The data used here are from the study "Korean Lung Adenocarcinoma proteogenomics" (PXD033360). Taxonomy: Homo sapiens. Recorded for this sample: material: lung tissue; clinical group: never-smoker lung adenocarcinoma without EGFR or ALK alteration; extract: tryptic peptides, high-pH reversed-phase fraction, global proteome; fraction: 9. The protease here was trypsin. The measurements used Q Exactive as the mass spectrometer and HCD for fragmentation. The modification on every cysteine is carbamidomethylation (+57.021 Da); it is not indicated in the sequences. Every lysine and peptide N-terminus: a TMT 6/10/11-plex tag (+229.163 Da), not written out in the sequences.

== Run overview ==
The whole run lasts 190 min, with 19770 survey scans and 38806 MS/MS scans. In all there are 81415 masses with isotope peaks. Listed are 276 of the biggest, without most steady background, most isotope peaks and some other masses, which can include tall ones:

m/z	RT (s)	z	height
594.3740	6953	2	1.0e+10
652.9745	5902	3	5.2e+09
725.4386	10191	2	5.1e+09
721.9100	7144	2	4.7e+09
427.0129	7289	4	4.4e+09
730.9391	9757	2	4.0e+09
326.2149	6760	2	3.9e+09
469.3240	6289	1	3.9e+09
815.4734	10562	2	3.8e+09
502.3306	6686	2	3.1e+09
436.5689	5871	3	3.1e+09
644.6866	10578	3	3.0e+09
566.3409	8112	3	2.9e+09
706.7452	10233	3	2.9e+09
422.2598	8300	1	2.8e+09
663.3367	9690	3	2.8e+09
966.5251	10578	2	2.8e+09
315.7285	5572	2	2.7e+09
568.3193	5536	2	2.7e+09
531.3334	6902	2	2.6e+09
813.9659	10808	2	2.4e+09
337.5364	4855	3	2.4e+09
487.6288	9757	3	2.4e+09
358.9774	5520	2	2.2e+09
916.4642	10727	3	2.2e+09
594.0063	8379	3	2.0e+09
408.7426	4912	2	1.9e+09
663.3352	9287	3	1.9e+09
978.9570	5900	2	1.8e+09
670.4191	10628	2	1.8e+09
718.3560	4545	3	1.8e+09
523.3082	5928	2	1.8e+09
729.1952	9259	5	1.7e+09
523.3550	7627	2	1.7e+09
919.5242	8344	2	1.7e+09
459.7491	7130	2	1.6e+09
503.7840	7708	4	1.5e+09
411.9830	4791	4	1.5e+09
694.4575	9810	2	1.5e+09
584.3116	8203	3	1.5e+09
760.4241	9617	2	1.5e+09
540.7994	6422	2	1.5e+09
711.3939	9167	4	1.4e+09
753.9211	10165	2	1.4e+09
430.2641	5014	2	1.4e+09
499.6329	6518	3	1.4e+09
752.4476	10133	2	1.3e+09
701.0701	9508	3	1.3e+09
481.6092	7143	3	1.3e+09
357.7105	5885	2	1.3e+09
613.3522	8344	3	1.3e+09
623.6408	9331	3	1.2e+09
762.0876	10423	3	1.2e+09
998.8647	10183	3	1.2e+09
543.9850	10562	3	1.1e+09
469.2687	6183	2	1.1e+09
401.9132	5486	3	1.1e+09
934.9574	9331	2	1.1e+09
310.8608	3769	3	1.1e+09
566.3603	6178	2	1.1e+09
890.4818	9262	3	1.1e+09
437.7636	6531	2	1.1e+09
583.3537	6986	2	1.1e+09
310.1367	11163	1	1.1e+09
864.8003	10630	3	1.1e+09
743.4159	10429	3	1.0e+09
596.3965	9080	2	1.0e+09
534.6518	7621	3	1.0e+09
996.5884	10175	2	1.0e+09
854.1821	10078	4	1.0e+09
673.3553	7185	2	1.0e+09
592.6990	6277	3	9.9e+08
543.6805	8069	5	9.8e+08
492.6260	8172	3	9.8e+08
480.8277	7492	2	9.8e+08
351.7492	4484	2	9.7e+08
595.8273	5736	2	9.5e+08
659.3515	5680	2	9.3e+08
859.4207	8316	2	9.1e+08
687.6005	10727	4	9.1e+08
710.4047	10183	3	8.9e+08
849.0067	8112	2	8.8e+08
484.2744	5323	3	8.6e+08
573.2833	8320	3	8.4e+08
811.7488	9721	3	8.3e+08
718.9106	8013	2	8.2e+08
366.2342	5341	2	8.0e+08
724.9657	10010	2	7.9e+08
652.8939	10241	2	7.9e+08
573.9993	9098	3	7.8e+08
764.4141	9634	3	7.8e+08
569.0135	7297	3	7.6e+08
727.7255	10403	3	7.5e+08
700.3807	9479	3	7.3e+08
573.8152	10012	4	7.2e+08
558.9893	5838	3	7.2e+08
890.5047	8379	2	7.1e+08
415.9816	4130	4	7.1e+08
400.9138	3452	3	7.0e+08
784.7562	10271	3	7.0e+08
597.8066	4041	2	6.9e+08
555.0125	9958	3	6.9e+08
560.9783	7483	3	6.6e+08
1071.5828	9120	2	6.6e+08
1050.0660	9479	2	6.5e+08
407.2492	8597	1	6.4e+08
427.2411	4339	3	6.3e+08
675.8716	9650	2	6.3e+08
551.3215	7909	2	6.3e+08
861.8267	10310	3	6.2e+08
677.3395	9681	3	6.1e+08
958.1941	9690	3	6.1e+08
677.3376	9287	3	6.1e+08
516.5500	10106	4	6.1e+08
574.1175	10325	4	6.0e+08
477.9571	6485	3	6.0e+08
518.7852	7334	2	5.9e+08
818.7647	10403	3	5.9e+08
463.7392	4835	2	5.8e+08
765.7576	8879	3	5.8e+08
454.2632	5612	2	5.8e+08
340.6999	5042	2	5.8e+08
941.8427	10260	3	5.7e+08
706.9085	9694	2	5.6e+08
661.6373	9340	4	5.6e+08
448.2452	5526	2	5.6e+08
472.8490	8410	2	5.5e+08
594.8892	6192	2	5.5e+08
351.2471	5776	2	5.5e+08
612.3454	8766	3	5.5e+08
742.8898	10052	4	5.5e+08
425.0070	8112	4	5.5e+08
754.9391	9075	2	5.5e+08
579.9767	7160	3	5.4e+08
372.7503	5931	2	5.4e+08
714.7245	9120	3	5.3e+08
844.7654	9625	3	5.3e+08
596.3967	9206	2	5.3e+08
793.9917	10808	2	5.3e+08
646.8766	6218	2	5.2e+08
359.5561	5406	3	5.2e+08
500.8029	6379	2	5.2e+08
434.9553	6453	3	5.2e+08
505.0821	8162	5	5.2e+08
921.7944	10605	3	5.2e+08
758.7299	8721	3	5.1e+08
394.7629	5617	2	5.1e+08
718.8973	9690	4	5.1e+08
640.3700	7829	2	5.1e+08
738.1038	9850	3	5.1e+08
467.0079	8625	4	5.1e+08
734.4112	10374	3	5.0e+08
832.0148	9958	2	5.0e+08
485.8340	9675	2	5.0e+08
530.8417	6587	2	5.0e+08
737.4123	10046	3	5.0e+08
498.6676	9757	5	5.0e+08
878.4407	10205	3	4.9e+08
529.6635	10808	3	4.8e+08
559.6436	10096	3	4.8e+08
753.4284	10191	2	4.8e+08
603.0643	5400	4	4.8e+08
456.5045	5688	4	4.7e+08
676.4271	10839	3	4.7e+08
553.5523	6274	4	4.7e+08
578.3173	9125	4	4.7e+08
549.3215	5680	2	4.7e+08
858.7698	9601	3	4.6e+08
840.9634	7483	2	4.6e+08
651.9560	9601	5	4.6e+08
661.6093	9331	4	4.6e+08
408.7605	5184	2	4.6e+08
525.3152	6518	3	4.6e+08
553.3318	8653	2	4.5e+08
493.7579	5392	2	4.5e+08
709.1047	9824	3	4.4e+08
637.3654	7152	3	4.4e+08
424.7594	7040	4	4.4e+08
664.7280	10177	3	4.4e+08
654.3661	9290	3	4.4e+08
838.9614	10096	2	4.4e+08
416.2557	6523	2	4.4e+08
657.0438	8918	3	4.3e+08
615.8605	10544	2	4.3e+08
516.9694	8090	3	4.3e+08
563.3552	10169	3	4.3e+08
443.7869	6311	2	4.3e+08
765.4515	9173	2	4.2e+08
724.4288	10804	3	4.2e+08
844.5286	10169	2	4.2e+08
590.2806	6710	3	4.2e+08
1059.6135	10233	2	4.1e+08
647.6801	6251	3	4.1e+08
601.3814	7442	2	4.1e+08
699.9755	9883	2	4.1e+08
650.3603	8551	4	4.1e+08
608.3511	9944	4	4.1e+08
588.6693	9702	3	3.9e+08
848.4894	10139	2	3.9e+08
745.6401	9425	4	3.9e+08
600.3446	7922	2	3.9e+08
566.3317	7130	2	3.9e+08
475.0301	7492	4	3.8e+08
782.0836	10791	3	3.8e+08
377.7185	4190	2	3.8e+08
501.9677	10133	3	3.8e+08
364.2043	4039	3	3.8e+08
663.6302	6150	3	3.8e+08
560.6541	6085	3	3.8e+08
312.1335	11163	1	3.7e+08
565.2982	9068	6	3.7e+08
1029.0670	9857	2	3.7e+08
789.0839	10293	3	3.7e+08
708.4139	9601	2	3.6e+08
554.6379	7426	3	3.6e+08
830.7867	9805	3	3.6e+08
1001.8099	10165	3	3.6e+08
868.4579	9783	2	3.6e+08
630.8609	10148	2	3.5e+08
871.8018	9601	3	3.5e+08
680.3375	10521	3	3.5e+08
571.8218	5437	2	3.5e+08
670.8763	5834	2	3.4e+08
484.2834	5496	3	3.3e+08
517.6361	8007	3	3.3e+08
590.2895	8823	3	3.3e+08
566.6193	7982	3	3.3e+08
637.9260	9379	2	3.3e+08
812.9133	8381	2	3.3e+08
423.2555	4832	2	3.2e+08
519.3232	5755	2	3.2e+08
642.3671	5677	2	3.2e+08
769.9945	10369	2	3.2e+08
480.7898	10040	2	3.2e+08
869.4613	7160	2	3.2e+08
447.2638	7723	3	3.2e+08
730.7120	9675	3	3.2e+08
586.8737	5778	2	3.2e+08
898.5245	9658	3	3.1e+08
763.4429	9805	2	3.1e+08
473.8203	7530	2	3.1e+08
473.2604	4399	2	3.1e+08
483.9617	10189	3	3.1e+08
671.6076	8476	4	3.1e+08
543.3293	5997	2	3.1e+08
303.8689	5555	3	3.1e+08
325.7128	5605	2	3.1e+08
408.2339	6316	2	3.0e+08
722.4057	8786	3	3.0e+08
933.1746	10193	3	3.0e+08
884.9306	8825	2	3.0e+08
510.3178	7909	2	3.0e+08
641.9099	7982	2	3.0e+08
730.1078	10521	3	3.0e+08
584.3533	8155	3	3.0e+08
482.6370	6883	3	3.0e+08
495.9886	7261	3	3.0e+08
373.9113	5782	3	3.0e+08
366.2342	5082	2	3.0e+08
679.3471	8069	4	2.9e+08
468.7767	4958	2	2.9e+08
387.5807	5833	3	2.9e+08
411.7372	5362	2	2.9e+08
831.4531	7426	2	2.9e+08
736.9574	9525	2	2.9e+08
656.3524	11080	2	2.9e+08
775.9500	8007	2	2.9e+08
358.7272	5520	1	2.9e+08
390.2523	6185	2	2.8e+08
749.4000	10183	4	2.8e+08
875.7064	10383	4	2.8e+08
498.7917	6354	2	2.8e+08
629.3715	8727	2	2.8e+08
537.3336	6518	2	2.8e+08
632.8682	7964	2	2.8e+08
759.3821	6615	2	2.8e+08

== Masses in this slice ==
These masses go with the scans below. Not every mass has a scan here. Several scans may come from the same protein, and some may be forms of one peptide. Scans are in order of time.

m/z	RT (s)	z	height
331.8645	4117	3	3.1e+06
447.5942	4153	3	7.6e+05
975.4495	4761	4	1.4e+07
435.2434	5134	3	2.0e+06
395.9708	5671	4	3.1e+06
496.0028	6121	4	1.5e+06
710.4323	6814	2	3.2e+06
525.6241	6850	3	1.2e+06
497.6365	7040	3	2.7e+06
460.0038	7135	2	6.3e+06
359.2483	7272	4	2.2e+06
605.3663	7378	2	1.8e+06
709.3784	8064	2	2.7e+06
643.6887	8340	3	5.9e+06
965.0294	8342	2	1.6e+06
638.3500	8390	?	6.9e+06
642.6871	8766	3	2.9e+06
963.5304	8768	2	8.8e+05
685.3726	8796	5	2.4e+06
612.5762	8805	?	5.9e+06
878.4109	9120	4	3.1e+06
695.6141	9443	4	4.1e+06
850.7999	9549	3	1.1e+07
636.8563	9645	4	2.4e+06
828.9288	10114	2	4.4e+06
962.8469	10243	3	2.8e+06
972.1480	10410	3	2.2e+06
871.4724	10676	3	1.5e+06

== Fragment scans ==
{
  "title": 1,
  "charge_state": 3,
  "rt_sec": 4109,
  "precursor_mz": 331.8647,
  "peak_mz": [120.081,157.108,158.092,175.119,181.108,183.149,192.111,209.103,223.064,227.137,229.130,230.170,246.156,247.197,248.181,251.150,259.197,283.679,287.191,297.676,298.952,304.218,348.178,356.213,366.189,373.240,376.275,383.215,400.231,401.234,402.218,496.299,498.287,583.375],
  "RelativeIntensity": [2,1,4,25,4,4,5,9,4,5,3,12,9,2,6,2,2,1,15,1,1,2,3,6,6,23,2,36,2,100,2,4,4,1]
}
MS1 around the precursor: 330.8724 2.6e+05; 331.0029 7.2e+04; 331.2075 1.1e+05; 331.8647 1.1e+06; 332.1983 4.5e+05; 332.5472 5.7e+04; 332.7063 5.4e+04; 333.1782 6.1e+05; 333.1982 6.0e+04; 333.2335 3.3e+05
ID: GNPIHAR, probability 0.99
Protein: 3'-5' exoribonuclease HELZ2 (HELZ2, Q9BYK8)
Explained peaks:
y1+ 175.12
y2+ 246.16
y3+ 383.22
y3++ 192.11
y4+ 496.30
b1+ 287.19
b2+ 401.23
b3+ 498.29
y1-H2O+ 157.11
y1-NH3+ 158.09
y2-NH3+ 229.13
y3-NH3+ 366.19
a1+ 259.20
a2+ 373.24
internal-HA-CO 181.11
internal-HA 209.10
internal-IH 251.15
tag ion 230.17

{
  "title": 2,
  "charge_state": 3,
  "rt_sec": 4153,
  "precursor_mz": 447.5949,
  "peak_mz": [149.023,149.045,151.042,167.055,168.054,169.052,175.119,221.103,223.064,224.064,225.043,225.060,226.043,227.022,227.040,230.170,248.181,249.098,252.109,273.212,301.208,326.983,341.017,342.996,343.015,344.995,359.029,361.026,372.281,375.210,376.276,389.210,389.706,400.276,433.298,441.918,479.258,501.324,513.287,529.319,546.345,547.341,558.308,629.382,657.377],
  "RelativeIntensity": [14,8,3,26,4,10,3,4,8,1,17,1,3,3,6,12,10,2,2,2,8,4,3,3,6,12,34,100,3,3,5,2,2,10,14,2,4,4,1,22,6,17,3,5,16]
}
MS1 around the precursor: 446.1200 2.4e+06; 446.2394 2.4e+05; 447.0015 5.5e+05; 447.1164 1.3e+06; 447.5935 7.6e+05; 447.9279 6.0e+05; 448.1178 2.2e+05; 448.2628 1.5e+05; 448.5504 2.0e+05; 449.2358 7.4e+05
ID: AVEQHNGK, probability 0.99
Protein: Thioredoxin domain-containing protein 17 (TXNDC17, Q9BRA2)
Explained peaks:
y1+ 376.28
y2+ 433.30
y3+ 547.34
b1+ 301.21
b2+ 400.28
b3+ 529.32
b4+ 657.38
b5-NH3++ 389.21
a1+ 273.21
a2+ 372.28
a3+ 501.32
a4+ 629.38
precursor-NH3+++ 441.92
tag ion 230.17

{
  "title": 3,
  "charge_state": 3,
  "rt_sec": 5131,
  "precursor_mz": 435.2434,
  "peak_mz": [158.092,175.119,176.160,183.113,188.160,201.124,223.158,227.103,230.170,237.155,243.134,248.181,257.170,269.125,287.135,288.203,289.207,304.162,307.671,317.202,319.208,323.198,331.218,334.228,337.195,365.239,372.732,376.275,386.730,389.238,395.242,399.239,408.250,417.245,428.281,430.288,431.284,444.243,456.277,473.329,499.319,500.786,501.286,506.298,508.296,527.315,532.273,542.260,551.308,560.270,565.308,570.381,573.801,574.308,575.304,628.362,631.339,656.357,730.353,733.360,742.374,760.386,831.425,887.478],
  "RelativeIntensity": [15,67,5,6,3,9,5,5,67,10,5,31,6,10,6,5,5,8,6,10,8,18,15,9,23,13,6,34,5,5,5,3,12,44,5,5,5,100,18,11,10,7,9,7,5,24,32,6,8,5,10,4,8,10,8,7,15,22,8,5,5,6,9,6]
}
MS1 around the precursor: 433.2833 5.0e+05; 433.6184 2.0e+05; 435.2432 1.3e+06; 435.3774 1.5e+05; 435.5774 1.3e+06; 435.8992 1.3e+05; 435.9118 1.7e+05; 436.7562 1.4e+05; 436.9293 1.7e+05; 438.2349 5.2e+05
ID: SRAEVDLER, probability 0.99
Protein: GMP reductase 1 (GMPR, P36959)
Explained peaks:
y1+ 175.12
y2+ 304.16
y3+ 417.25
y4+ 532.27
y5+ 631.34
y6+ 760.39
y7+ 831.43
b1+ 317.20
b2++ 237.16
b4++ 337.20
b5++ 386.73
b6+ 887.48
b6++ 444.24
b7++ 500.79
b8++ 565.31
y1-NH3+ 158.09
y2-NH3+ 287.14
y3-H2O+ 399.24
y6-H2O+ 742.37
b2-NH3+ 456.28
b3-NH3+ 527.32
b4-NH3+ 656.36
a1+ 289.21
internal-LE 243.13
tag ion 230.17

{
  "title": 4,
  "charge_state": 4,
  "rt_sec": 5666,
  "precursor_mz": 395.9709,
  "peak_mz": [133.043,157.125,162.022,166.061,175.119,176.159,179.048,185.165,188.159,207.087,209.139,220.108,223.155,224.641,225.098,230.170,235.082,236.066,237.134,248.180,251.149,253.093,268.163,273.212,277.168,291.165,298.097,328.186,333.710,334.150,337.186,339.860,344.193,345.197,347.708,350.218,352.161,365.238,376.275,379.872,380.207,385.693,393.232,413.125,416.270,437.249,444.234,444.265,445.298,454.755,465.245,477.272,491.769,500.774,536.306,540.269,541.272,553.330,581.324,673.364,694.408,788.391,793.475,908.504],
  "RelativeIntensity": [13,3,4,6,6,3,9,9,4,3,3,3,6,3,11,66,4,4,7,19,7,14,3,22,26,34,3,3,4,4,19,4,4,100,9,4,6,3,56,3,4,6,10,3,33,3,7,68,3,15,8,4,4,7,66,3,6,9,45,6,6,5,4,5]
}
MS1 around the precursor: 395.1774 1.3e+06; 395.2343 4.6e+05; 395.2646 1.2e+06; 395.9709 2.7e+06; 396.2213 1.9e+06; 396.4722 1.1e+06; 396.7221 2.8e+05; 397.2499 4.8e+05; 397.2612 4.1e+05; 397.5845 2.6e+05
ID: DVHLVDHCK, probability 0.99
Protein: Protein O-glucosyltransferase 1 (POGLUT1, Q8NBL1)
Explained peaks:
y1+ 376.28
y2+ 536.31
y3+ 673.36
y3++ 337.19
y4+ 788.39
y5++ 444.23
y6++ 500.77
y7+++ 379.87
b1+ 345.20
b2+ 444.27
b3+ 581.32
b3++ 291.17
b4+ 694.41
b4++ 347.71
b5+ 793.48
b6+ 908.50
b6++ 454.76
y4-H2O++ 385.69
y6-H2O++ 491.77
a2+ 416.27
a3+ 553.33
internal-VH-CO 209.14
internal-HL-CO 223.16
internal-DH-CO 225.10
internal-VH 237.13
internal-HL 251.15
internal-DH 253.09
internal-HC 298.10
internal-LVD 328.19
internal-VHL 350.22
internal-VDH 352.16
internal-DHC 413.13
internal-HLVD 465.25
Imm-C(cam) 133.04
tag ion 230.17
y7+++ isotope 380.21

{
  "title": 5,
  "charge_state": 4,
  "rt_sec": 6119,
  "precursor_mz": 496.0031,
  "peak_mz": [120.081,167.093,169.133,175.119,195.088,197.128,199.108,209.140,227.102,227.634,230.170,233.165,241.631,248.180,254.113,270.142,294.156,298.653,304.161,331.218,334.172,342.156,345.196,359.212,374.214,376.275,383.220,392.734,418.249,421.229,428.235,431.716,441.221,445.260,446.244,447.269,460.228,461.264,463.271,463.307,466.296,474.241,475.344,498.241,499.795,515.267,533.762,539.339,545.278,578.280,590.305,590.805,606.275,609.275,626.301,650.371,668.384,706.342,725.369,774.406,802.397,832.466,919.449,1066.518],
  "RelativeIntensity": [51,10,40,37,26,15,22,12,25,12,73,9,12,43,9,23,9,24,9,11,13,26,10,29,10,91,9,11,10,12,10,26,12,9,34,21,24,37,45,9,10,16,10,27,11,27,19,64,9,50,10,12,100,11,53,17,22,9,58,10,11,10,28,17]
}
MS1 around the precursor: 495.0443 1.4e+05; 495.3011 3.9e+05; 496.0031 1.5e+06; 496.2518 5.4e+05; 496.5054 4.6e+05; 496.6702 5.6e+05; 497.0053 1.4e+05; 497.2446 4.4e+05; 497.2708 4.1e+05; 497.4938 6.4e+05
ID: ESCPVIFGHVQGHER, probability 0.99
Protein: 3'-5' exoribonuclease HELZ2 (HELZ2, Q9BYK8)
Explained peaks:
y1+ 175.12
y2+ 304.16
y3+ 441.22
y4+ 498.24
y5+ 626.30
y6+ 725.37
y7++ 431.72
y8+ 919.45
y8++ 460.23
y9+ 1066.52
y9++ 533.76
y10++ 590.31
b1+ 359.21
b2+ 446.24
b3+ 606.28
b5+ 802.40
y5-NH3+ 609.28
b2-H2O+ 428.24
a1+ 331.22
a2+ 418.25
a3+ 578.28
a5+ 774.41
internal-GH-CO 167.09
internal-PV-CO 169.13
internal-GH 195.09
internal-PV 197.13
internal-GHV 294.16
internal-FGH 342.16
Imm-F 120.08
tag ion 230.17
y10++ isotope 590.81

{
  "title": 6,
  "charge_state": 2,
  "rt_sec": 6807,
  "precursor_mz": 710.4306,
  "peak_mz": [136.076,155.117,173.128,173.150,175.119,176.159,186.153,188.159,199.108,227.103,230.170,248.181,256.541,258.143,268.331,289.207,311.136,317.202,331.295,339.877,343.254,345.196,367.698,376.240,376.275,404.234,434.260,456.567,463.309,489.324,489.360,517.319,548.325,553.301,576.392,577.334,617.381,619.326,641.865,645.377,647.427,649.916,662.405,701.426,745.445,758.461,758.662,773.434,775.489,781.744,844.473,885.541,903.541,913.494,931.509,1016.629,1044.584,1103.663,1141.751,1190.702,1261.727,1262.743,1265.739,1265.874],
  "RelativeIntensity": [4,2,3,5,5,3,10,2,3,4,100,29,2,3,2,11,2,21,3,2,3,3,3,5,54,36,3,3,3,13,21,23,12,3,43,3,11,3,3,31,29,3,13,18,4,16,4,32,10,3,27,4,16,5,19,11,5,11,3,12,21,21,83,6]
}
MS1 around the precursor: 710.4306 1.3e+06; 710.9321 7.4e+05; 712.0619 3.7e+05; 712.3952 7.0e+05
ID: SSLQQASLK, probability 0.99
Protein: Stress-70 protein, mitochondrial (HSPA9, P38646)
Explained peaks:
y1+ 376.28
y2+ 489.36
y3+ 576.39
y4+ 647.43
y5+ 775.49
y6+ 903.54
y7+ 1016.63
y8+ 1103.66
b1+ 317.20
b2+ 404.23
b3+ 517.32
b4+ 645.38
b5+ 773.43
b6+ 844.47
b7+ 931.51
b8+ 1044.58
y5-NH3+ 758.46
y6-H2O+ 885.54
b7-H2O+ 913.49
a1+ 289.21
a2+ 376.24
a3+ 489.32
a4+ 617.38
a5+ 745.45
precursor-H2O++ 701.43
tag ion 230.17

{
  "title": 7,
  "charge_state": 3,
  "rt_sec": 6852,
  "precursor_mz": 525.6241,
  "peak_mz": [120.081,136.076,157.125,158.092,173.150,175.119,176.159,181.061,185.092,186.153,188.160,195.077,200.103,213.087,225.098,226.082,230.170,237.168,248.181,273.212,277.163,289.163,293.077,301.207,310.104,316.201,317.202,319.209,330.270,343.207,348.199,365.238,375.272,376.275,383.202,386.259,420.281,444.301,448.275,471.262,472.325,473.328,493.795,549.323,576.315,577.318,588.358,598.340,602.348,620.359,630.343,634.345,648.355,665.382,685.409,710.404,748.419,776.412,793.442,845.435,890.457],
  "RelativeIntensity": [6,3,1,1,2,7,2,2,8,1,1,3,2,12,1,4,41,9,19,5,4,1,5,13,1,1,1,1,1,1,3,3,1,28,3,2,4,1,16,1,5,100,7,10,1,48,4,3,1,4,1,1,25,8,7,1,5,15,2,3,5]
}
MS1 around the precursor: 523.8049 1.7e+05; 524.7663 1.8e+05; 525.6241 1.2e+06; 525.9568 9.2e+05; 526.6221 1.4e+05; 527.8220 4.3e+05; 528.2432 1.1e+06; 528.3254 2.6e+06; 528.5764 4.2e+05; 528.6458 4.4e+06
ID: AFEAQNPDPK, probability 0.99
Protein: 2-(3-amino-3-carboxypropyl)histidine synthase subunit 2 (DPH2, Q9BQC3)
Explained peaks:
y1+ 376.28
y2+ 473.33
y2++ 237.17
y3+ 588.36
y4+ 685.41
y4++ 343.21
b1+ 301.21
b2+ 448.28
b3+ 577.32
b4+ 648.36
b5+ 776.41
b6+ 890.46
b4-H2O+ 630.34
a1+ 273.21
a2+ 420.28
a3+ 549.32
a4+ 620.36
a5+ 748.42
internal-PD-CO 185.09
internal-AQ 200.10
internal-PD 213.09
Imm-F 120.08
tag ion 230.17

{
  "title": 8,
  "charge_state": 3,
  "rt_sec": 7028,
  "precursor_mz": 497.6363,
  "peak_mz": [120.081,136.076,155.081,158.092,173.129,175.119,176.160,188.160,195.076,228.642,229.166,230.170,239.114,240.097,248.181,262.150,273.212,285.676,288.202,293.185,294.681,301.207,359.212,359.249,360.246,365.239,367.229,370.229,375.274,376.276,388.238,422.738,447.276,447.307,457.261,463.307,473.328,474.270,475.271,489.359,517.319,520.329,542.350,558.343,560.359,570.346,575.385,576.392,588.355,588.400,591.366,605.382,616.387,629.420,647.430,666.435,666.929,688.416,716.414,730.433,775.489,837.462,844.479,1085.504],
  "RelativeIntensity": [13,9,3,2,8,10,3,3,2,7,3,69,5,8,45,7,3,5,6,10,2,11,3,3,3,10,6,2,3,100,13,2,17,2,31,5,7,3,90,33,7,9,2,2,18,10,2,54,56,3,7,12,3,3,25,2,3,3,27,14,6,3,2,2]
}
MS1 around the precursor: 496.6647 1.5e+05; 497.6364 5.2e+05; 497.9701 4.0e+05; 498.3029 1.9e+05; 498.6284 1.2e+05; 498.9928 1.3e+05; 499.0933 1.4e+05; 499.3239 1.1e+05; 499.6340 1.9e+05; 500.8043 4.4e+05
Compared with scan 6, this peptide measures about 71.04 Da heavier. Shared peaks include scan 6's y1+, y2+, y3+, y4+ and y5+. Moved by the same mass: that scan's b1+ to 388.24 (b2+ here), b2+ to 475.27 (b3+ here), b3+ to 588.36 (b4+ here), b4+ to 716.41 (b5+ here), b5+ to 844.48 (b6+ here).
ID: ASSLQQASLK, probability 0.99
Protein: Stress-70 protein, mitochondrial (HSPA9, P38646)
Explained peaks:
y1+ 376.28
y2+ 489.36
y3+ 576.39
y4+ 647.43
y5+ 775.49
b1+ 301.21
b2+ 388.24
b3+ 475.27
b4+ 588.36
b5+ 716.41
b6+ 844.48
y1-NH3+ 359.25
y4-H2O+ 629.42
b2-H2O+ 370.23
b3-H2O+ 457.26
b4-H2O+ 570.35
a1+ 273.21
a2+ 360.25
a3+ 447.28
a4+ 560.36
a5+ 688.42
tag ion 230.17

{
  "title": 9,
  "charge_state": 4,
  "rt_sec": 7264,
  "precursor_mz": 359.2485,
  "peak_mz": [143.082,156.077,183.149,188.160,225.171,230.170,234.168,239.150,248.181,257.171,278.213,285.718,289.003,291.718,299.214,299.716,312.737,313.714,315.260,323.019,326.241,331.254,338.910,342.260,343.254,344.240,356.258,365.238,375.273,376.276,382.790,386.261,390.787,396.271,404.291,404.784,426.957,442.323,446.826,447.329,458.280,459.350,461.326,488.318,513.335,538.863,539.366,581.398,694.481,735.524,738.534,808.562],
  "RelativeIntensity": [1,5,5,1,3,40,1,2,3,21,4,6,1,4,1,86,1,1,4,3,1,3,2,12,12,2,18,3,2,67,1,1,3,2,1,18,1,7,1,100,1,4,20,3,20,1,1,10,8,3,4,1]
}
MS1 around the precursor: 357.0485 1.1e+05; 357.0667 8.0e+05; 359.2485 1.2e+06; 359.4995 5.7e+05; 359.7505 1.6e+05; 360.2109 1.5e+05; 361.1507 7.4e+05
ID: LVRIPLHK, probability 0.99
Protein: Cathepsin D (CTSD, P07339)
Explained peaks:
y1+ 376.28
y2+ 513.34
y2++ 257.17
y3++ 313.71
b1+ 343.25
b2+ 442.32
b3++ 299.72
b4++ 356.26
b5+ 808.56
b5++ 404.78
b6++ 461.33
y6-NH3++ 488.32
b3-NH3+ 581.40
b4-NH3+ 694.48
b5-NH3++ 396.27
a1+ 315.26
tag ion 230.17

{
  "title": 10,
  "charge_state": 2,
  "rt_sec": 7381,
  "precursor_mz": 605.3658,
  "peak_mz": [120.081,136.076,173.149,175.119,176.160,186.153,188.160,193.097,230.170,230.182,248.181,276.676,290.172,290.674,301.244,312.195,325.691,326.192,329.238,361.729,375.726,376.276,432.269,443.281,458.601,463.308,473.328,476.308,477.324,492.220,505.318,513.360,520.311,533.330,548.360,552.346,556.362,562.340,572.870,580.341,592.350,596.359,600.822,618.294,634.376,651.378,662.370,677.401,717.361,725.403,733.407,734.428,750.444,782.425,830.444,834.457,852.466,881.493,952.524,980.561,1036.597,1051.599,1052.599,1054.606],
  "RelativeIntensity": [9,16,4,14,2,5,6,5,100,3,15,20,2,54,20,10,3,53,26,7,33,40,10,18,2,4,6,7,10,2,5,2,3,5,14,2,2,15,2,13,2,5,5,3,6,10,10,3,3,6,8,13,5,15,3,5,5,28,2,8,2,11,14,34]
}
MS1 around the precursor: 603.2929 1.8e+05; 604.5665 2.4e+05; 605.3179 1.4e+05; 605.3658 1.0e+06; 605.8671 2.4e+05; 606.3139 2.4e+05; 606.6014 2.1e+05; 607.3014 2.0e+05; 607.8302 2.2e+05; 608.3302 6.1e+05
ID: VFGEATK, probability 0.99
Protein: Cathepsin D (CTSD, P07339)
Explained peaks:
y1+ 376.28
y2+ 477.32
y3+ 548.36
y4+ 677.40
y5+ 734.43
y6+ 881.49
b1+ 329.24
b2+ 476.31
b3+ 533.33
b4+ 662.37
b5+ 733.41
b6+ 834.46
a1+ 301.24
a4+ 634.38
precursor-H2O++ 596.36
Imm-F 120.08
tag ion 230.17

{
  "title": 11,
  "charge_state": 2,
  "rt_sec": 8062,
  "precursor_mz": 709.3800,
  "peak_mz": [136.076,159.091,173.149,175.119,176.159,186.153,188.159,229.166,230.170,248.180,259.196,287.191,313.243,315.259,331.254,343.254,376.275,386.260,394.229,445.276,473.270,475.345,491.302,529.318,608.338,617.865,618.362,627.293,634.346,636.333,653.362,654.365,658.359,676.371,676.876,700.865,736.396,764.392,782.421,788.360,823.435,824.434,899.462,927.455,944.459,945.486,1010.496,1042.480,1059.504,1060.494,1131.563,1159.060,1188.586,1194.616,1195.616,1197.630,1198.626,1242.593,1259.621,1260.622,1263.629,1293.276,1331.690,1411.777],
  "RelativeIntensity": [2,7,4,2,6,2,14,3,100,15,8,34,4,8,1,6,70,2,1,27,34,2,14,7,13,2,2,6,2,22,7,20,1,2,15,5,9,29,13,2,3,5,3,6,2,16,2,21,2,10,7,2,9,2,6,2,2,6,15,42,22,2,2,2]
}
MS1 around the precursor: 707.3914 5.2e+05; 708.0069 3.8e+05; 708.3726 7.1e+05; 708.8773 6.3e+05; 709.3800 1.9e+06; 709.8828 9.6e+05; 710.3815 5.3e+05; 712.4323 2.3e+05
ID: GWYQYDK, probability 0.99
Protein: Peroxisomal bifunctional enzyme (EHHADH, Q08426)
Explained peaks:
y1+ 376.28
y2+ 491.30
y3+ 654.37
y4+ 782.42
y5+ 945.49
y6+ 1131.56
b1+ 287.19
b2+ 473.27
b3+ 636.33
b4+ 764.39
b5+ 927.46
b6+ 1042.48
a1+ 259.20
a2+ 445.28
a3+ 608.34
a4+ 736.40
a5+ 899.46
precursor-NH3++ 700.87
Imm-Y 136.08
Imm-W 159.09
tag ion 230.17

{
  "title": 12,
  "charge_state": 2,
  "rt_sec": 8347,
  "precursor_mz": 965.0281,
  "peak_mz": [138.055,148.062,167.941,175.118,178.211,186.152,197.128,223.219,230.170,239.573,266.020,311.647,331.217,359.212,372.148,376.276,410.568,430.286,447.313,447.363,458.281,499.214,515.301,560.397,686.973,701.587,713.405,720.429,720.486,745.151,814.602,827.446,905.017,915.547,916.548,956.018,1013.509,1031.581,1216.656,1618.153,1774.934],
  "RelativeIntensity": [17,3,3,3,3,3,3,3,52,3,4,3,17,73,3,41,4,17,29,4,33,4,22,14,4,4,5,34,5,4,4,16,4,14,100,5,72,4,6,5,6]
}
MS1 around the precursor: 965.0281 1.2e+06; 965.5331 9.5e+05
ID: EVGPTNADPVCLAK, probability 0.99
Protein: Ceruloplasmin (CP, P00450)
Explained peaks:
y1+ 376.28
y2+ 447.31
y3+ 560.40
y4+ 720.43
y6+ 916.55
y7+ 1031.58
y9+ 1216.66
b1+ 359.21
b2+ 458.28
b3+ 515.30
b5+ 713.41
b6+ 827.45
b8+ 1013.51
a1+ 331.22
a2+ 430.29
precursor-H2O++ 956.02
internal-PV 197.13
internal-PTNAD 499.21
tag ion 230.17

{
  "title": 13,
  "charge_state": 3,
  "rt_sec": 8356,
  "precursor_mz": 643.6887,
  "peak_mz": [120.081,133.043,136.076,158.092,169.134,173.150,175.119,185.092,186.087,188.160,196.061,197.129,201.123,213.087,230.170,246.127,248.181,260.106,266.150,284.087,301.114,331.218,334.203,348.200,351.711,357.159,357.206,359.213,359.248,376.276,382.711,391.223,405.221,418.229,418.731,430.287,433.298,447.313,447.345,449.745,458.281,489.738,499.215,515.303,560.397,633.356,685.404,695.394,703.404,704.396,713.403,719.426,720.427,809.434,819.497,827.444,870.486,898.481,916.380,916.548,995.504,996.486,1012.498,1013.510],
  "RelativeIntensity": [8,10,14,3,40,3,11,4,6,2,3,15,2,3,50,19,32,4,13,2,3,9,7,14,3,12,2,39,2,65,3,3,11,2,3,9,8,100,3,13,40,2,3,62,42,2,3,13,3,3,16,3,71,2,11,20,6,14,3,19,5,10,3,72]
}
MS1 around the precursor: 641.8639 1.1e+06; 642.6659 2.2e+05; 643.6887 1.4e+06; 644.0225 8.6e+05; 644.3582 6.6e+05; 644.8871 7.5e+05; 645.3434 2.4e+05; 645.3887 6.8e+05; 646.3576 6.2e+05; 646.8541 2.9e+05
The same neutral mass as scan 12, in a different charge state and at about the same time. The peaks in common include that scan's b5+, b6+, b8+, y1+, y2+, y3+, y4+ and y6+.
ID: EVGPTNADPVCLAK, probability 0.99
Protein: Ceruloplasmin (CP, P00450)
Explained peaks:
y1+ 376.28
y2+ 447.31
y3+ 560.40
y4+ 720.43
y5+ 819.50
y6+ 916.55
b1+ 359.21
b2+ 458.28
b3+ 515.30
b5+ 713.40
b6+ 827.44
b7+ 898.48
b8+ 1013.51
y1-NH3+ 359.25
y4-NH3+ 703.40
b5-H2O+ 695.39
b6-H2O+ 809.43
b8-H2O+ 995.50
b8-NH3+ 996.49
a1+ 331.22
a2+ 430.29
a5+ 685.40
a7+ 870.49
internal-NA-CO 158.09
internal-PV-CO 169.13
internal-DP-CO 185.09
internal-NA 186.09
internal-PV 197.13
internal-DP 213.09
internal-VC 260.11
internal-NAD 301.11
internal-PVC 357.16
internal-PTNAD 499.22
Imm-C(cam) 133.04
tag ion 230.17

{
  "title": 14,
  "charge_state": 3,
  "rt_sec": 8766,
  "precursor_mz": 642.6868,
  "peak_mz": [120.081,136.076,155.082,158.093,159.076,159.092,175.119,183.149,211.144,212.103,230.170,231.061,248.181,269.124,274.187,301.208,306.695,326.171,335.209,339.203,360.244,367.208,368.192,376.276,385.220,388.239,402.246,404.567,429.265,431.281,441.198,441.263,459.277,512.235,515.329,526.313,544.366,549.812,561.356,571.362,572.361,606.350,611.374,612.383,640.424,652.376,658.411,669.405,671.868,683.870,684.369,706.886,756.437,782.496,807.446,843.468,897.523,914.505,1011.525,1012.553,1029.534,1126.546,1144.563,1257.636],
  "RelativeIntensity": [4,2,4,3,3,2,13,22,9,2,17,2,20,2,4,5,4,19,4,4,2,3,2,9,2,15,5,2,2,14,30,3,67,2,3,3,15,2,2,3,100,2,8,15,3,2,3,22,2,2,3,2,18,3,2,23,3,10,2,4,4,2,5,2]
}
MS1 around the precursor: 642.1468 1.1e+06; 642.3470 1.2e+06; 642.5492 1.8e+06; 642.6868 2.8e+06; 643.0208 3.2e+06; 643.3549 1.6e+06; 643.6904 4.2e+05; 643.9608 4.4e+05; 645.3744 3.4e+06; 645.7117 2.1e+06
ID: ASAIPLDDASSGPIQVR, probability 0.99
Protein: 3'-5' exoribonuclease HELZ2 (HELZ2, Q9BYK8)
Explained peaks:
y1+ 175.12
y2+ 274.19
y3+ 402.25
y4+ 515.33
y5+ 612.38
y5++ 306.70
y6++ 335.21
y7+ 756.44
y8+ 843.47
y9+ 914.51
y10+ 1029.53
y11+ 1144.56
b1+ 301.21
b2+ 388.24
b3+ 459.28
b4+ 572.36
b6+ 782.50
b7+ 897.52
b8+ 1012.55
y1-NH3+ 158.09
y3-NH3+ 385.22
y6-NH3+ 652.38
y10-H2O+ 1011.53
y11-H2O+ 1126.55
b3-H2O+ 441.26
a2+ 360.24
a3+ 431.28
a4+ 544.37
internal-GP 155.08
internal-SA 159.08
internal-IP-CO 183.15
internal-IP 211.14
internal-DD 231.06
internal-PLD 326.17
internal-PIQ 339.20
internal-PLDD 441.20
internal-PLDDA 512.24
tag ion 230.17

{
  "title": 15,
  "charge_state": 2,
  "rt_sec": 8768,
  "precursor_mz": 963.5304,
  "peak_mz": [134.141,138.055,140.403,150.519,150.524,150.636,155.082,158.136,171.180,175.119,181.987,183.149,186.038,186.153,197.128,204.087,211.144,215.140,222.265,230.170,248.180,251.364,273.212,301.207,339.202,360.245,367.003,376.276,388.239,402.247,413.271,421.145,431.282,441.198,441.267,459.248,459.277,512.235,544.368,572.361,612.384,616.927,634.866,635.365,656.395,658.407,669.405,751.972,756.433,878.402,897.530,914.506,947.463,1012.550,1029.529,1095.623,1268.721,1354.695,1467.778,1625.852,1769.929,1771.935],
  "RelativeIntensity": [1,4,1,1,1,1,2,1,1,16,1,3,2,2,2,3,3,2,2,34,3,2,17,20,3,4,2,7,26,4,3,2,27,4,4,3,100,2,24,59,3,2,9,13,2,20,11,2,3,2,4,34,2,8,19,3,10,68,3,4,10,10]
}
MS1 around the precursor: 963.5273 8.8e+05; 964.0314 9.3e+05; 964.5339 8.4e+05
Same neutral mass as scan 14, in a different charge state and at about the same time. The peaks in common include scan 14's b7+, b8+, y1+, y3+, y5+, y7+, y9+ and y10+.
ID: ASAIPLDDASSGPIQVR, probability 0.99
Protein: 3'-5' exoribonuclease HELZ2 (HELZ2, Q9BYK8)
Explained peaks:
y1+ 175.12
y3+ 402.25
y5+ 612.38
y7+ 756.43
y9+ 914.51
y10+ 1029.53
y13+ 1354.70
y14+ 1467.78
y16+ 1625.85
b1+ 301.21
b2+ 388.24
b3+ 459.28
b4+ 572.36
b7+ 897.53
b8+ 1012.55
b3-H2O+ 441.27
a1+ 273.21
a2+ 360.25
a3+ 431.28
a4+ 544.37
internal-GP 155.08
internal-IP-CO 183.15
internal-IP 211.14
internal-PIQ 339.20
internal-PLDD 441.20
internal-PLDDA 512.24
tag ion 230.17

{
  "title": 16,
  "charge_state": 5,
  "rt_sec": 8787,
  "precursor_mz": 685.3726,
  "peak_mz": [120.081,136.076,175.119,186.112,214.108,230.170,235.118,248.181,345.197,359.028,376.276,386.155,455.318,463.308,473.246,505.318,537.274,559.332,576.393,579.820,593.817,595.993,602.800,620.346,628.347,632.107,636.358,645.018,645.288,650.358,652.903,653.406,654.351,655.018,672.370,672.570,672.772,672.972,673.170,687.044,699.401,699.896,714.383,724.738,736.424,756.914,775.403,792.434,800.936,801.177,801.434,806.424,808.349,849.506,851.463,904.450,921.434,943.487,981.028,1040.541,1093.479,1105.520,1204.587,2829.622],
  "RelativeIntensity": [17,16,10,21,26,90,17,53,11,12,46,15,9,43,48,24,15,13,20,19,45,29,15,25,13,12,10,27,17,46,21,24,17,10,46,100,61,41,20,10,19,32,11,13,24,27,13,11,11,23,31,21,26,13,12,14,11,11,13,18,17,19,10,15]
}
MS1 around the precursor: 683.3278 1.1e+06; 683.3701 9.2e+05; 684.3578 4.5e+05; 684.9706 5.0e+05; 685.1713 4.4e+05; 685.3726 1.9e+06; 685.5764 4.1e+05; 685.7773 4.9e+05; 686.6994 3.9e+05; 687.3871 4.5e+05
ID: DVERTDGALLVNAM[Oxidation]FFKPHWDEK isolated at M+1, probability 0.99
Protein: Serpin H1 (SERPINH1, P50454)
Explained peaks:
y1+ 376.28
y2+ 505.32
y3+ 620.35
y4+ 806.42
y5+ 943.49
y6+ 1040.54
y7++ 699.40
b1+ 345.20
b6++ 473.25
b8++ 537.27
b9++ 593.82
b10++ 650.36
b11++ 699.90
b12++ 756.91
b13++ 792.43
precursor-CH4SO^5 672.37
Imm-F 120.08
tag ion 230.17
precursor-CH4SO^5 isotope 672.57
precursor-CH4SO^5 2nd isotope 672.77
precursor-CH4SO^5 3rd isotope 672.97

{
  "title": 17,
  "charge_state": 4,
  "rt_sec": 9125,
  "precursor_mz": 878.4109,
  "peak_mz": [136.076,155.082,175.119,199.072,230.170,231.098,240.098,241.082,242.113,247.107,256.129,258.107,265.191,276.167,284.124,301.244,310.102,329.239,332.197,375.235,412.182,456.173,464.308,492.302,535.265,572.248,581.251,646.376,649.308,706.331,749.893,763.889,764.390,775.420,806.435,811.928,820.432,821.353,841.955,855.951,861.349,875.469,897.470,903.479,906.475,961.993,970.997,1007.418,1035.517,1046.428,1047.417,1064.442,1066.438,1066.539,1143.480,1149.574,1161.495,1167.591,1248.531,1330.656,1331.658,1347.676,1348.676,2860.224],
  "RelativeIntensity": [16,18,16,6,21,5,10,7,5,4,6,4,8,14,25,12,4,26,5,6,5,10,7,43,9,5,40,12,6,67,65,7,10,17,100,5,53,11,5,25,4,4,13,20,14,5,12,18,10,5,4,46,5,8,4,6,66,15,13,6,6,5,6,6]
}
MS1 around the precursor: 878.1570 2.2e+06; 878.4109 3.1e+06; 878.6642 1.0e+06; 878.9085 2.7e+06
ID: VYPGEQYTYM[Oxidation]LLATEEQSPGEGDGNCVTR isolated at M+1, probability 0.98
Protein: Ceruloplasmin (CP, P00450)
Explained peaks:
y1+ 175.12
y2+ 276.17
y3+ 375.24
y4+ 535.27
y5+ 649.31
y6+ 706.33
y7+ 821.35
y9+ 1007.42
y10+ 1064.44
y11+ 1161.50
y11++ 581.25
y12+ 1248.53
b1+ 329.24
b2+ 492.30
b4+ 646.38
b5+ 775.42
b6+ 903.48
b7+ 1066.54
b8+ 1167.59
b9+ 1330.66
y8-NH3+ 861.35
y10-H2O+ 1046.43
y10-NH3+ 1047.42
y11-H2O+ 1143.48
y11-H2O++ 572.25
b8-H2O+ 1149.57
a1+ 301.24
a2+ 464.31
internal-PG 155.08
internal-TE 231.10
internal-EQ-H2O 240.10
internal-SPG 242.11
internal-EQ 258.11
internal-PGE 284.12
internal-PGEQ 412.18
internal-PGEGD 456.17
Imm-Y 136.08
tag ion 230.17
b9+ isotope 1331.66

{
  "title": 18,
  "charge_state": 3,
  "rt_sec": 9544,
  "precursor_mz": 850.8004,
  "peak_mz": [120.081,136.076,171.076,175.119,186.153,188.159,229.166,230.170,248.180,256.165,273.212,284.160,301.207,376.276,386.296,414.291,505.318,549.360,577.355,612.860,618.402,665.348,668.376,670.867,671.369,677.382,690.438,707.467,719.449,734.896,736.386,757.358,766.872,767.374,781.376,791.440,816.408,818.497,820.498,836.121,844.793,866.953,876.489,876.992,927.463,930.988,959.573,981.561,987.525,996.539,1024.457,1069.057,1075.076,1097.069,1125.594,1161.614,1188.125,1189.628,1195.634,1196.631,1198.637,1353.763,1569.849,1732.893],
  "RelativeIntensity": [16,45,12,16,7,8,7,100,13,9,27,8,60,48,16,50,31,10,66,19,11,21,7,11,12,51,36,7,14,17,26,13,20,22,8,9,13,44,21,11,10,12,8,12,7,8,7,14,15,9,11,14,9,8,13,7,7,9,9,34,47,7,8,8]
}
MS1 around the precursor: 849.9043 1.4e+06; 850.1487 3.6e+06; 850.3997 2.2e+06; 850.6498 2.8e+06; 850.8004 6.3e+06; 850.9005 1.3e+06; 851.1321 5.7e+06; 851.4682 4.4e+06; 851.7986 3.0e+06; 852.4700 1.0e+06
ID: ALYLQYTDETFRTTIEK, probability 0.99
Protein: Ceruloplasmin (CP, P00450)
Explained peaks:
y1+ 376.28
y2+ 505.32
y3+ 618.40
y4+ 719.45
y5+ 820.50
y8++ 612.86
y9+ 1353.76
y9++ 677.38
y10++ 734.90
y12+ 1732.89
y12++ 866.95
y13++ 930.99
y14++ 987.53
y15++ 1069.06
y16++ 1125.59
b1+ 301.21
b2+ 414.29
b3+ 577.36
b4+ 690.44
b5+ 818.50
b6+ 981.56
y6-NH3+ 959.57
y9-H2O++ 668.38
a1+ 273.21
a2+ 386.30
a3+ 549.36
precursor-H2O+++ 844.79
Imm-F 120.08
Imm-Y 136.08
tag ion 230.17

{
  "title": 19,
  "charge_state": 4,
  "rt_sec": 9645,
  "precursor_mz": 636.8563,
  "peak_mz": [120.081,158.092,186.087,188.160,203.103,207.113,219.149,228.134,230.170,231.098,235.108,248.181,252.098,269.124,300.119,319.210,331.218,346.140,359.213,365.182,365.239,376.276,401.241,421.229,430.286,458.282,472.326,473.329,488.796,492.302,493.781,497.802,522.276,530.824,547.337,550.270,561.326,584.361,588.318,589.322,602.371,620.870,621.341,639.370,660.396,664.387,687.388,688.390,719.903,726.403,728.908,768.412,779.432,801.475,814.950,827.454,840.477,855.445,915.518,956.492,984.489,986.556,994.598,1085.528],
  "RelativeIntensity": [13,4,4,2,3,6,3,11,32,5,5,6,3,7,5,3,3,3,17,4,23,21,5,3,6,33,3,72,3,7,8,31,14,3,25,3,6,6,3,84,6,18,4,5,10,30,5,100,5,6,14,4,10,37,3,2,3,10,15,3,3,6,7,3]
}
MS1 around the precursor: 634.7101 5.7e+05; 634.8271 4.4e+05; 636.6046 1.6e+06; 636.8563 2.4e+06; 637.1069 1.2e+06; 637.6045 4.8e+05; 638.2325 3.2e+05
ID: no reliable match

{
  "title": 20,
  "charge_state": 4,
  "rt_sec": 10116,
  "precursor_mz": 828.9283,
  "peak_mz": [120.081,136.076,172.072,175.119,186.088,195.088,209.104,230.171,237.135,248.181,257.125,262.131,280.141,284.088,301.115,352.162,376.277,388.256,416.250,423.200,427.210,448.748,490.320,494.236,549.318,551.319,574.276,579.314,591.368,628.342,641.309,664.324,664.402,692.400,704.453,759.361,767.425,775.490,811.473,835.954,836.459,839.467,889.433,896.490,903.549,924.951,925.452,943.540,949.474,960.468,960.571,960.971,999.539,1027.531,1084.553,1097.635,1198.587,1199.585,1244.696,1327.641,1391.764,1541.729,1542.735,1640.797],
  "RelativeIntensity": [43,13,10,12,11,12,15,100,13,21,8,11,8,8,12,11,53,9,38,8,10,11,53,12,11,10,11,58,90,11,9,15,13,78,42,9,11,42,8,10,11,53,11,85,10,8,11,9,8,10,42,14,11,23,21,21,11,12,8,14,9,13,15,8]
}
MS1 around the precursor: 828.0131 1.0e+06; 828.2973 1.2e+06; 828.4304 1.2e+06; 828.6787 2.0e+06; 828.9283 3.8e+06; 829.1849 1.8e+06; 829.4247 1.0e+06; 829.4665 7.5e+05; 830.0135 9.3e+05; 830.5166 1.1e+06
ID: WYLFGMGNEVDVHAAFFHGQALTNK isolated at M+2, probability 0.99
Protein: Ceruloplasmin (CP, P00450)
Explained peaks:
y1+ 376.28
y2+ 490.32
y3+ 591.37
y4+ 704.45
y5+ 775.49
y6+ 903.55
y7+ 960.57
y8+ 1097.64
y8++ 549.32
y9+ 1244.70
y10+ 1391.76
y12++ 767.43
y13++ 835.95
b1+ 416.25
b2+ 579.31
b3+ 692.40
b4+ 839.47
b5+ 896.49
b6+ 1027.53
b7+ 1084.55
b8+ 1198.59
b9+ 1327.64
b11+ 1541.73
b12+ 1640.80
b13++ 889.43
b14++ 924.95
b15++ 960.47
y7-NH3+ 943.54
a1+ 388.26
a2+ 551.32
a3+ 664.40
a4+ 811.47
a6+ 999.54
internal-GN 172.07
internal-GQ 186.09
internal-HG 195.09
internal-HA 209.10
internal-VH 237.14
internal-GQA 257.13
internal-HAA 280.14
internal-GNE 301.12
internal-DVH 352.16
internal-DVHA 423.20
internal-HAAF 427.21
Imm-F 120.08
Imm-Y 136.08
tag ion 230.17
y13++ isotope 836.46
b14++ isotope 925.45
b15++ isotope 960.97
b8+ isotope 1199.59
b11+ isotope 1542.74

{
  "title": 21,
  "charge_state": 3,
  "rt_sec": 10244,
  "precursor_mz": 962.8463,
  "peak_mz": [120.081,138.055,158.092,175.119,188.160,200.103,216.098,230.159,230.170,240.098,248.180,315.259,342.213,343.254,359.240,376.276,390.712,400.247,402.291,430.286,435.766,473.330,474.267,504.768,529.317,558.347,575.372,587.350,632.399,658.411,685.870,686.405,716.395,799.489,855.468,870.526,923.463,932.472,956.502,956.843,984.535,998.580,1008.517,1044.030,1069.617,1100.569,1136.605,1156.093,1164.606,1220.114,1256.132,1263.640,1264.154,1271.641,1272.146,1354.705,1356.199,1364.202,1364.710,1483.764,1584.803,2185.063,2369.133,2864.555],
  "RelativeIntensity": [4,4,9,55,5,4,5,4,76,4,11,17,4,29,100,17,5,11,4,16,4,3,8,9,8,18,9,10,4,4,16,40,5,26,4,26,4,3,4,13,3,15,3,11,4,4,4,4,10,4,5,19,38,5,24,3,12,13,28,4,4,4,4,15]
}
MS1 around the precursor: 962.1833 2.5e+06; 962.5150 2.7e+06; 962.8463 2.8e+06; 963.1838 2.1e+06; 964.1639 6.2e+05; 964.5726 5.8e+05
ID: LSQQLAQASQTEQELQ[Deamidated]RELDALR isolated at M+1, probability 0.50; LSQQLAQASQTEQ[Deamidated]ELQRELDALR isolated at M+1, probability 0.25; LSQQLAQASQ[Deamidated]TEQELQRELDALR isolated at M+1, probability 0.10
Protein: BICD family-like cargo adapter 2 (BICDL2, A1A5D9)
Explained peaks (top candidate):
y1+ 175.12
y3+ 359.24
y4+ 474.27
y5+ 587.35
y6+ 716.40
y17++ 1008.52
y18++ 1044.03
y19++ 1100.57
y20++ 1164.61
y22++ 1272.15
b1+ 343.25
b2+ 430.29
b3+ 558.35
b4+ 686.41
b5+ 799.49
b6+ 870.53
b7+ 998.58
b8+ 1069.62
b20++ 1264.15
b22++ 1356.20
y1-NH3+ 158.09
y3-NH3+ 342.21
y7-NH3+ 855.47
y11-NH3+ 1354.71
y12-NH3+ 1483.76
y13-NH3+ 1584.80
y20-NH3++ 1156.09
y21-NH3++ 1220.11
y22-NH3++ 1263.64
a1+ 315.26
a2+ 402.29
a4+ 658.41
precursor-H2O+++ 956.50
precursor-NH3+++ 956.84
internal-AQ 200.10
internal-SQ 216.10
tag ion 230.17

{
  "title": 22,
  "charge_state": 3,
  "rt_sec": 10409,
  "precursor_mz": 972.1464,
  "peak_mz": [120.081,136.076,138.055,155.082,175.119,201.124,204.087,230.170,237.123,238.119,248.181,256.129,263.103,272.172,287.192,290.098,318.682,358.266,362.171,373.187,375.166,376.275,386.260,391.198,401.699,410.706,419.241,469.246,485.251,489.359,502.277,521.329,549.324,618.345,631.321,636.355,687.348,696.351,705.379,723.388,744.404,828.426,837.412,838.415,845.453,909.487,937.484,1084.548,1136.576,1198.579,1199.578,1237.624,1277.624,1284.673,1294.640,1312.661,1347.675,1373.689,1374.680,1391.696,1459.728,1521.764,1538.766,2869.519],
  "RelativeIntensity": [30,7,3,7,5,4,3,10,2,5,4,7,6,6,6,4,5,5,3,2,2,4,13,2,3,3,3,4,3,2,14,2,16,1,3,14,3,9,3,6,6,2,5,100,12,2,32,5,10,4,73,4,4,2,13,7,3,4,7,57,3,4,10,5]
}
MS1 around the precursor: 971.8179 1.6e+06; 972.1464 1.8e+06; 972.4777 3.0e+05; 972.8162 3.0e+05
ID: GVYSSDVFDIFPGTYQTLEM[Oxidation]FPR, probability 0.99
Protein: Ceruloplasmin (CP, P00450)
Explained peaks:
y1+ 175.12
y2+ 272.17
y3+ 419.24
b1+ 287.19
b2+ 386.26
b3+ 549.32
b4+ 636.36
b5+ 723.39
b6+ 838.42
b7+ 937.48
b8+ 1084.55
b9+ 1199.58
b10+ 1312.66
b11+ 1459.73
y4-CH4SO+ 502.28
y5-CH4SO+ 631.32
y6-CH4SO+ 744.40
y7-CH4SO+ 845.45
y9-CH4SO+ 1136.58
y10-CH4SO+ 1237.62
y12-CH4SO+ 1391.70
b4-H2O+ 618.35
b5-H2O+ 705.38
b10-H2O+ 1294.64
b12-H2O+ 1538.77
a2+ 358.27
a3+ 521.33
a7+ 909.49
a10+ 1284.67
internal-PG 155.08
internal-PGT-H2O 238.12
internal-PGT 256.13
internal-FD 263.10
internal-SSD 290.10
internal-DVF 362.17
Imm-F 120.08
Imm-Y 136.08
tag ion 230.17

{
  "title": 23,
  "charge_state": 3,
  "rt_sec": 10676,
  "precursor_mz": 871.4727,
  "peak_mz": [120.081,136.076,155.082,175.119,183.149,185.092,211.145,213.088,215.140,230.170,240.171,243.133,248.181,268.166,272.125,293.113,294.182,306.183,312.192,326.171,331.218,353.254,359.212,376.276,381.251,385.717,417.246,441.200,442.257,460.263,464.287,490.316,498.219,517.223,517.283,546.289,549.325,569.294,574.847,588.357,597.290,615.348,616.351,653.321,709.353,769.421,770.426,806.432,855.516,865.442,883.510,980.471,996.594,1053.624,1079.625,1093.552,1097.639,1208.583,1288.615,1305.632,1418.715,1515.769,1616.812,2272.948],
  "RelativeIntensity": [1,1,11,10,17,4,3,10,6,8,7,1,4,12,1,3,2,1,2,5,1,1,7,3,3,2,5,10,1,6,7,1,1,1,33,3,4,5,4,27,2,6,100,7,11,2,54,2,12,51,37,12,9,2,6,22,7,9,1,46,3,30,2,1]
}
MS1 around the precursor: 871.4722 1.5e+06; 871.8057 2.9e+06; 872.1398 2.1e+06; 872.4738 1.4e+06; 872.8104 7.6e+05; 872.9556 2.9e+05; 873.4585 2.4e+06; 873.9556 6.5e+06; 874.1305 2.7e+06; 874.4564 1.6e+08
ID: ETGVPGLLTPLPDLDGVYELER, probability 0.99
Protein: 2-(3-amino-3-carboxypropyl)histidine synthase subunit 2 (DPH2, Q9BQC3)
Explained peaks:
y1+ 175.12
y3+ 417.25
y4+ 546.29
y5+ 709.35
y7+ 865.44
y8+ 980.47
y9+ 1093.55
y10+ 1208.58
y11+ 1305.63
y11++ 653.32
y12+ 1418.72
y13+ 1515.77
y14+ 1616.81
b1+ 359.21
b2+ 460.26
b3+ 517.28
b4+ 616.35
b6+ 770.43
b7+ 883.51
b8+ 996.59
b9+ 1097.64
y11-NH3+ 1288.62
b9-H2O+ 1079.63
a1+ 331.22
a4+ 588.36
a7+ 855.52
internal-PG 155.08
internal-PL-CO 183.15
internal-PD-CO 185.09
internal-PL 211.15
internal-PD 213.09
internal-LT 215.14
internal-EL 243.13
internal-PGL 268.17
internal-DGV 272.13
internal-YE 293.11
internal-LTP-H2O 294.18
internal-LTP 312.19
internal-LPD 326.17
internal-PGLL 381.25
internal-PDLD 441.20
internal-PDLDG 498.22
internal-PDLDGV 597.29
Imm-Y 136.08
tag ion 230.17

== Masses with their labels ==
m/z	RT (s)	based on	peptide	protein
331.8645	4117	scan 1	GNPIHAR	HELZ2
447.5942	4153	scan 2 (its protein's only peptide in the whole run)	AVEQHNGK	TXNDC17 (rests on one peptide)
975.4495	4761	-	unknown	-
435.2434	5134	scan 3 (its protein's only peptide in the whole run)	SRAEVDLER	GMPR (rests on one peptide)
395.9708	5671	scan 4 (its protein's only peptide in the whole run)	DVHLVDHCK	POGLUT1 (rests on one peptide)
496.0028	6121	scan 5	ESCPVIFGHVQGHER	HELZ2
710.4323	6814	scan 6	SSLQQASLK	HSPA9
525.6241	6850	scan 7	AFEAQNPDPK	DPH2
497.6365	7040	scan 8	ASSLQQASLK	HSPA9
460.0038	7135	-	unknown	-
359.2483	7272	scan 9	LVRIPLHK	CTSD
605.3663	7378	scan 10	VFGEATK	CTSD
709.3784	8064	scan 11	GWYQYDK	EHHADH
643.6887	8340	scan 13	EVGPTNADPVCLAK	CP
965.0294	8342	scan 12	EVGPTNADPVCLAK	CP
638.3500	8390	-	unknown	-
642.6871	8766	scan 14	ASAIPLDDASSGPIQVR	HELZ2
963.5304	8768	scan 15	ASAIPLDDASSGPIQVR	HELZ2
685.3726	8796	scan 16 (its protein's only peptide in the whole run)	DVERTDGALLVNAM[Oxidation]FFKPHWDEK isolated at M+1	SERPINH1 (rests on one peptide)
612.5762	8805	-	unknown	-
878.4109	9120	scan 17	VYPGEQYTYM[Oxidation]LLATEEQSPGEGDGNCVTR isolated at M+1	CP
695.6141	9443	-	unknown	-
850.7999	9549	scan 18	ALYLQYTDETFRTTIEK	CP
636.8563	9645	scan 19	unknown	-
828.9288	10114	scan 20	WYLFGMGNEVDVHAAFFHGQALTNK isolated at M+2	CP
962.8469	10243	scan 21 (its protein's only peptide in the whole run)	LSQQLAQASQTEQELQ[Deamidated]RELDALR isolated at M+1 (uncertain)	BICDL2 (rests on one peptide)
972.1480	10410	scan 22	GVYSSDVFDIFPGTYQTLEM[Oxidation]FPR	CP
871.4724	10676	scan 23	ETGVPGLLTPLPDLDGVYELER	DPH2

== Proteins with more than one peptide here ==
- Scans 1, 5, 14 and 15: 3 peptides of 3'-5' exoribonuclease HELZ2 (HELZ2, Q9BYK8). These scans cover residues 1009-1015, 1389-1405 and 2710-2724 of its 2896 residues.
- Scans 6 and 8: 2 peptides of Stress-70 protein, mitochondrial (HSPA9, P38646). These scans cover residues 637-646 of its 679 residues.
- Scans 7 and 23: 2 peptides of 2-(3-amino-3-carboxypropyl)histidine synthase subunit 2 (DPH2, Q9BQC3). These scans cover residues 16-37 and 137-146 of its 489 residues.
- Scans 9 and 10: 2 peptides of Cathepsin D (CTSD, P07339). These scans cover residues 21-28 and 178-184 of its 412 residues.
- Scans 12, 13, 17, 18, 20 and 22: 5 peptides of Ceruloplasmin (CP, P00450). These scans cover residues 70-86, 149-177, 283-307, 524-537 and 1009-1031 of its 1065 residues.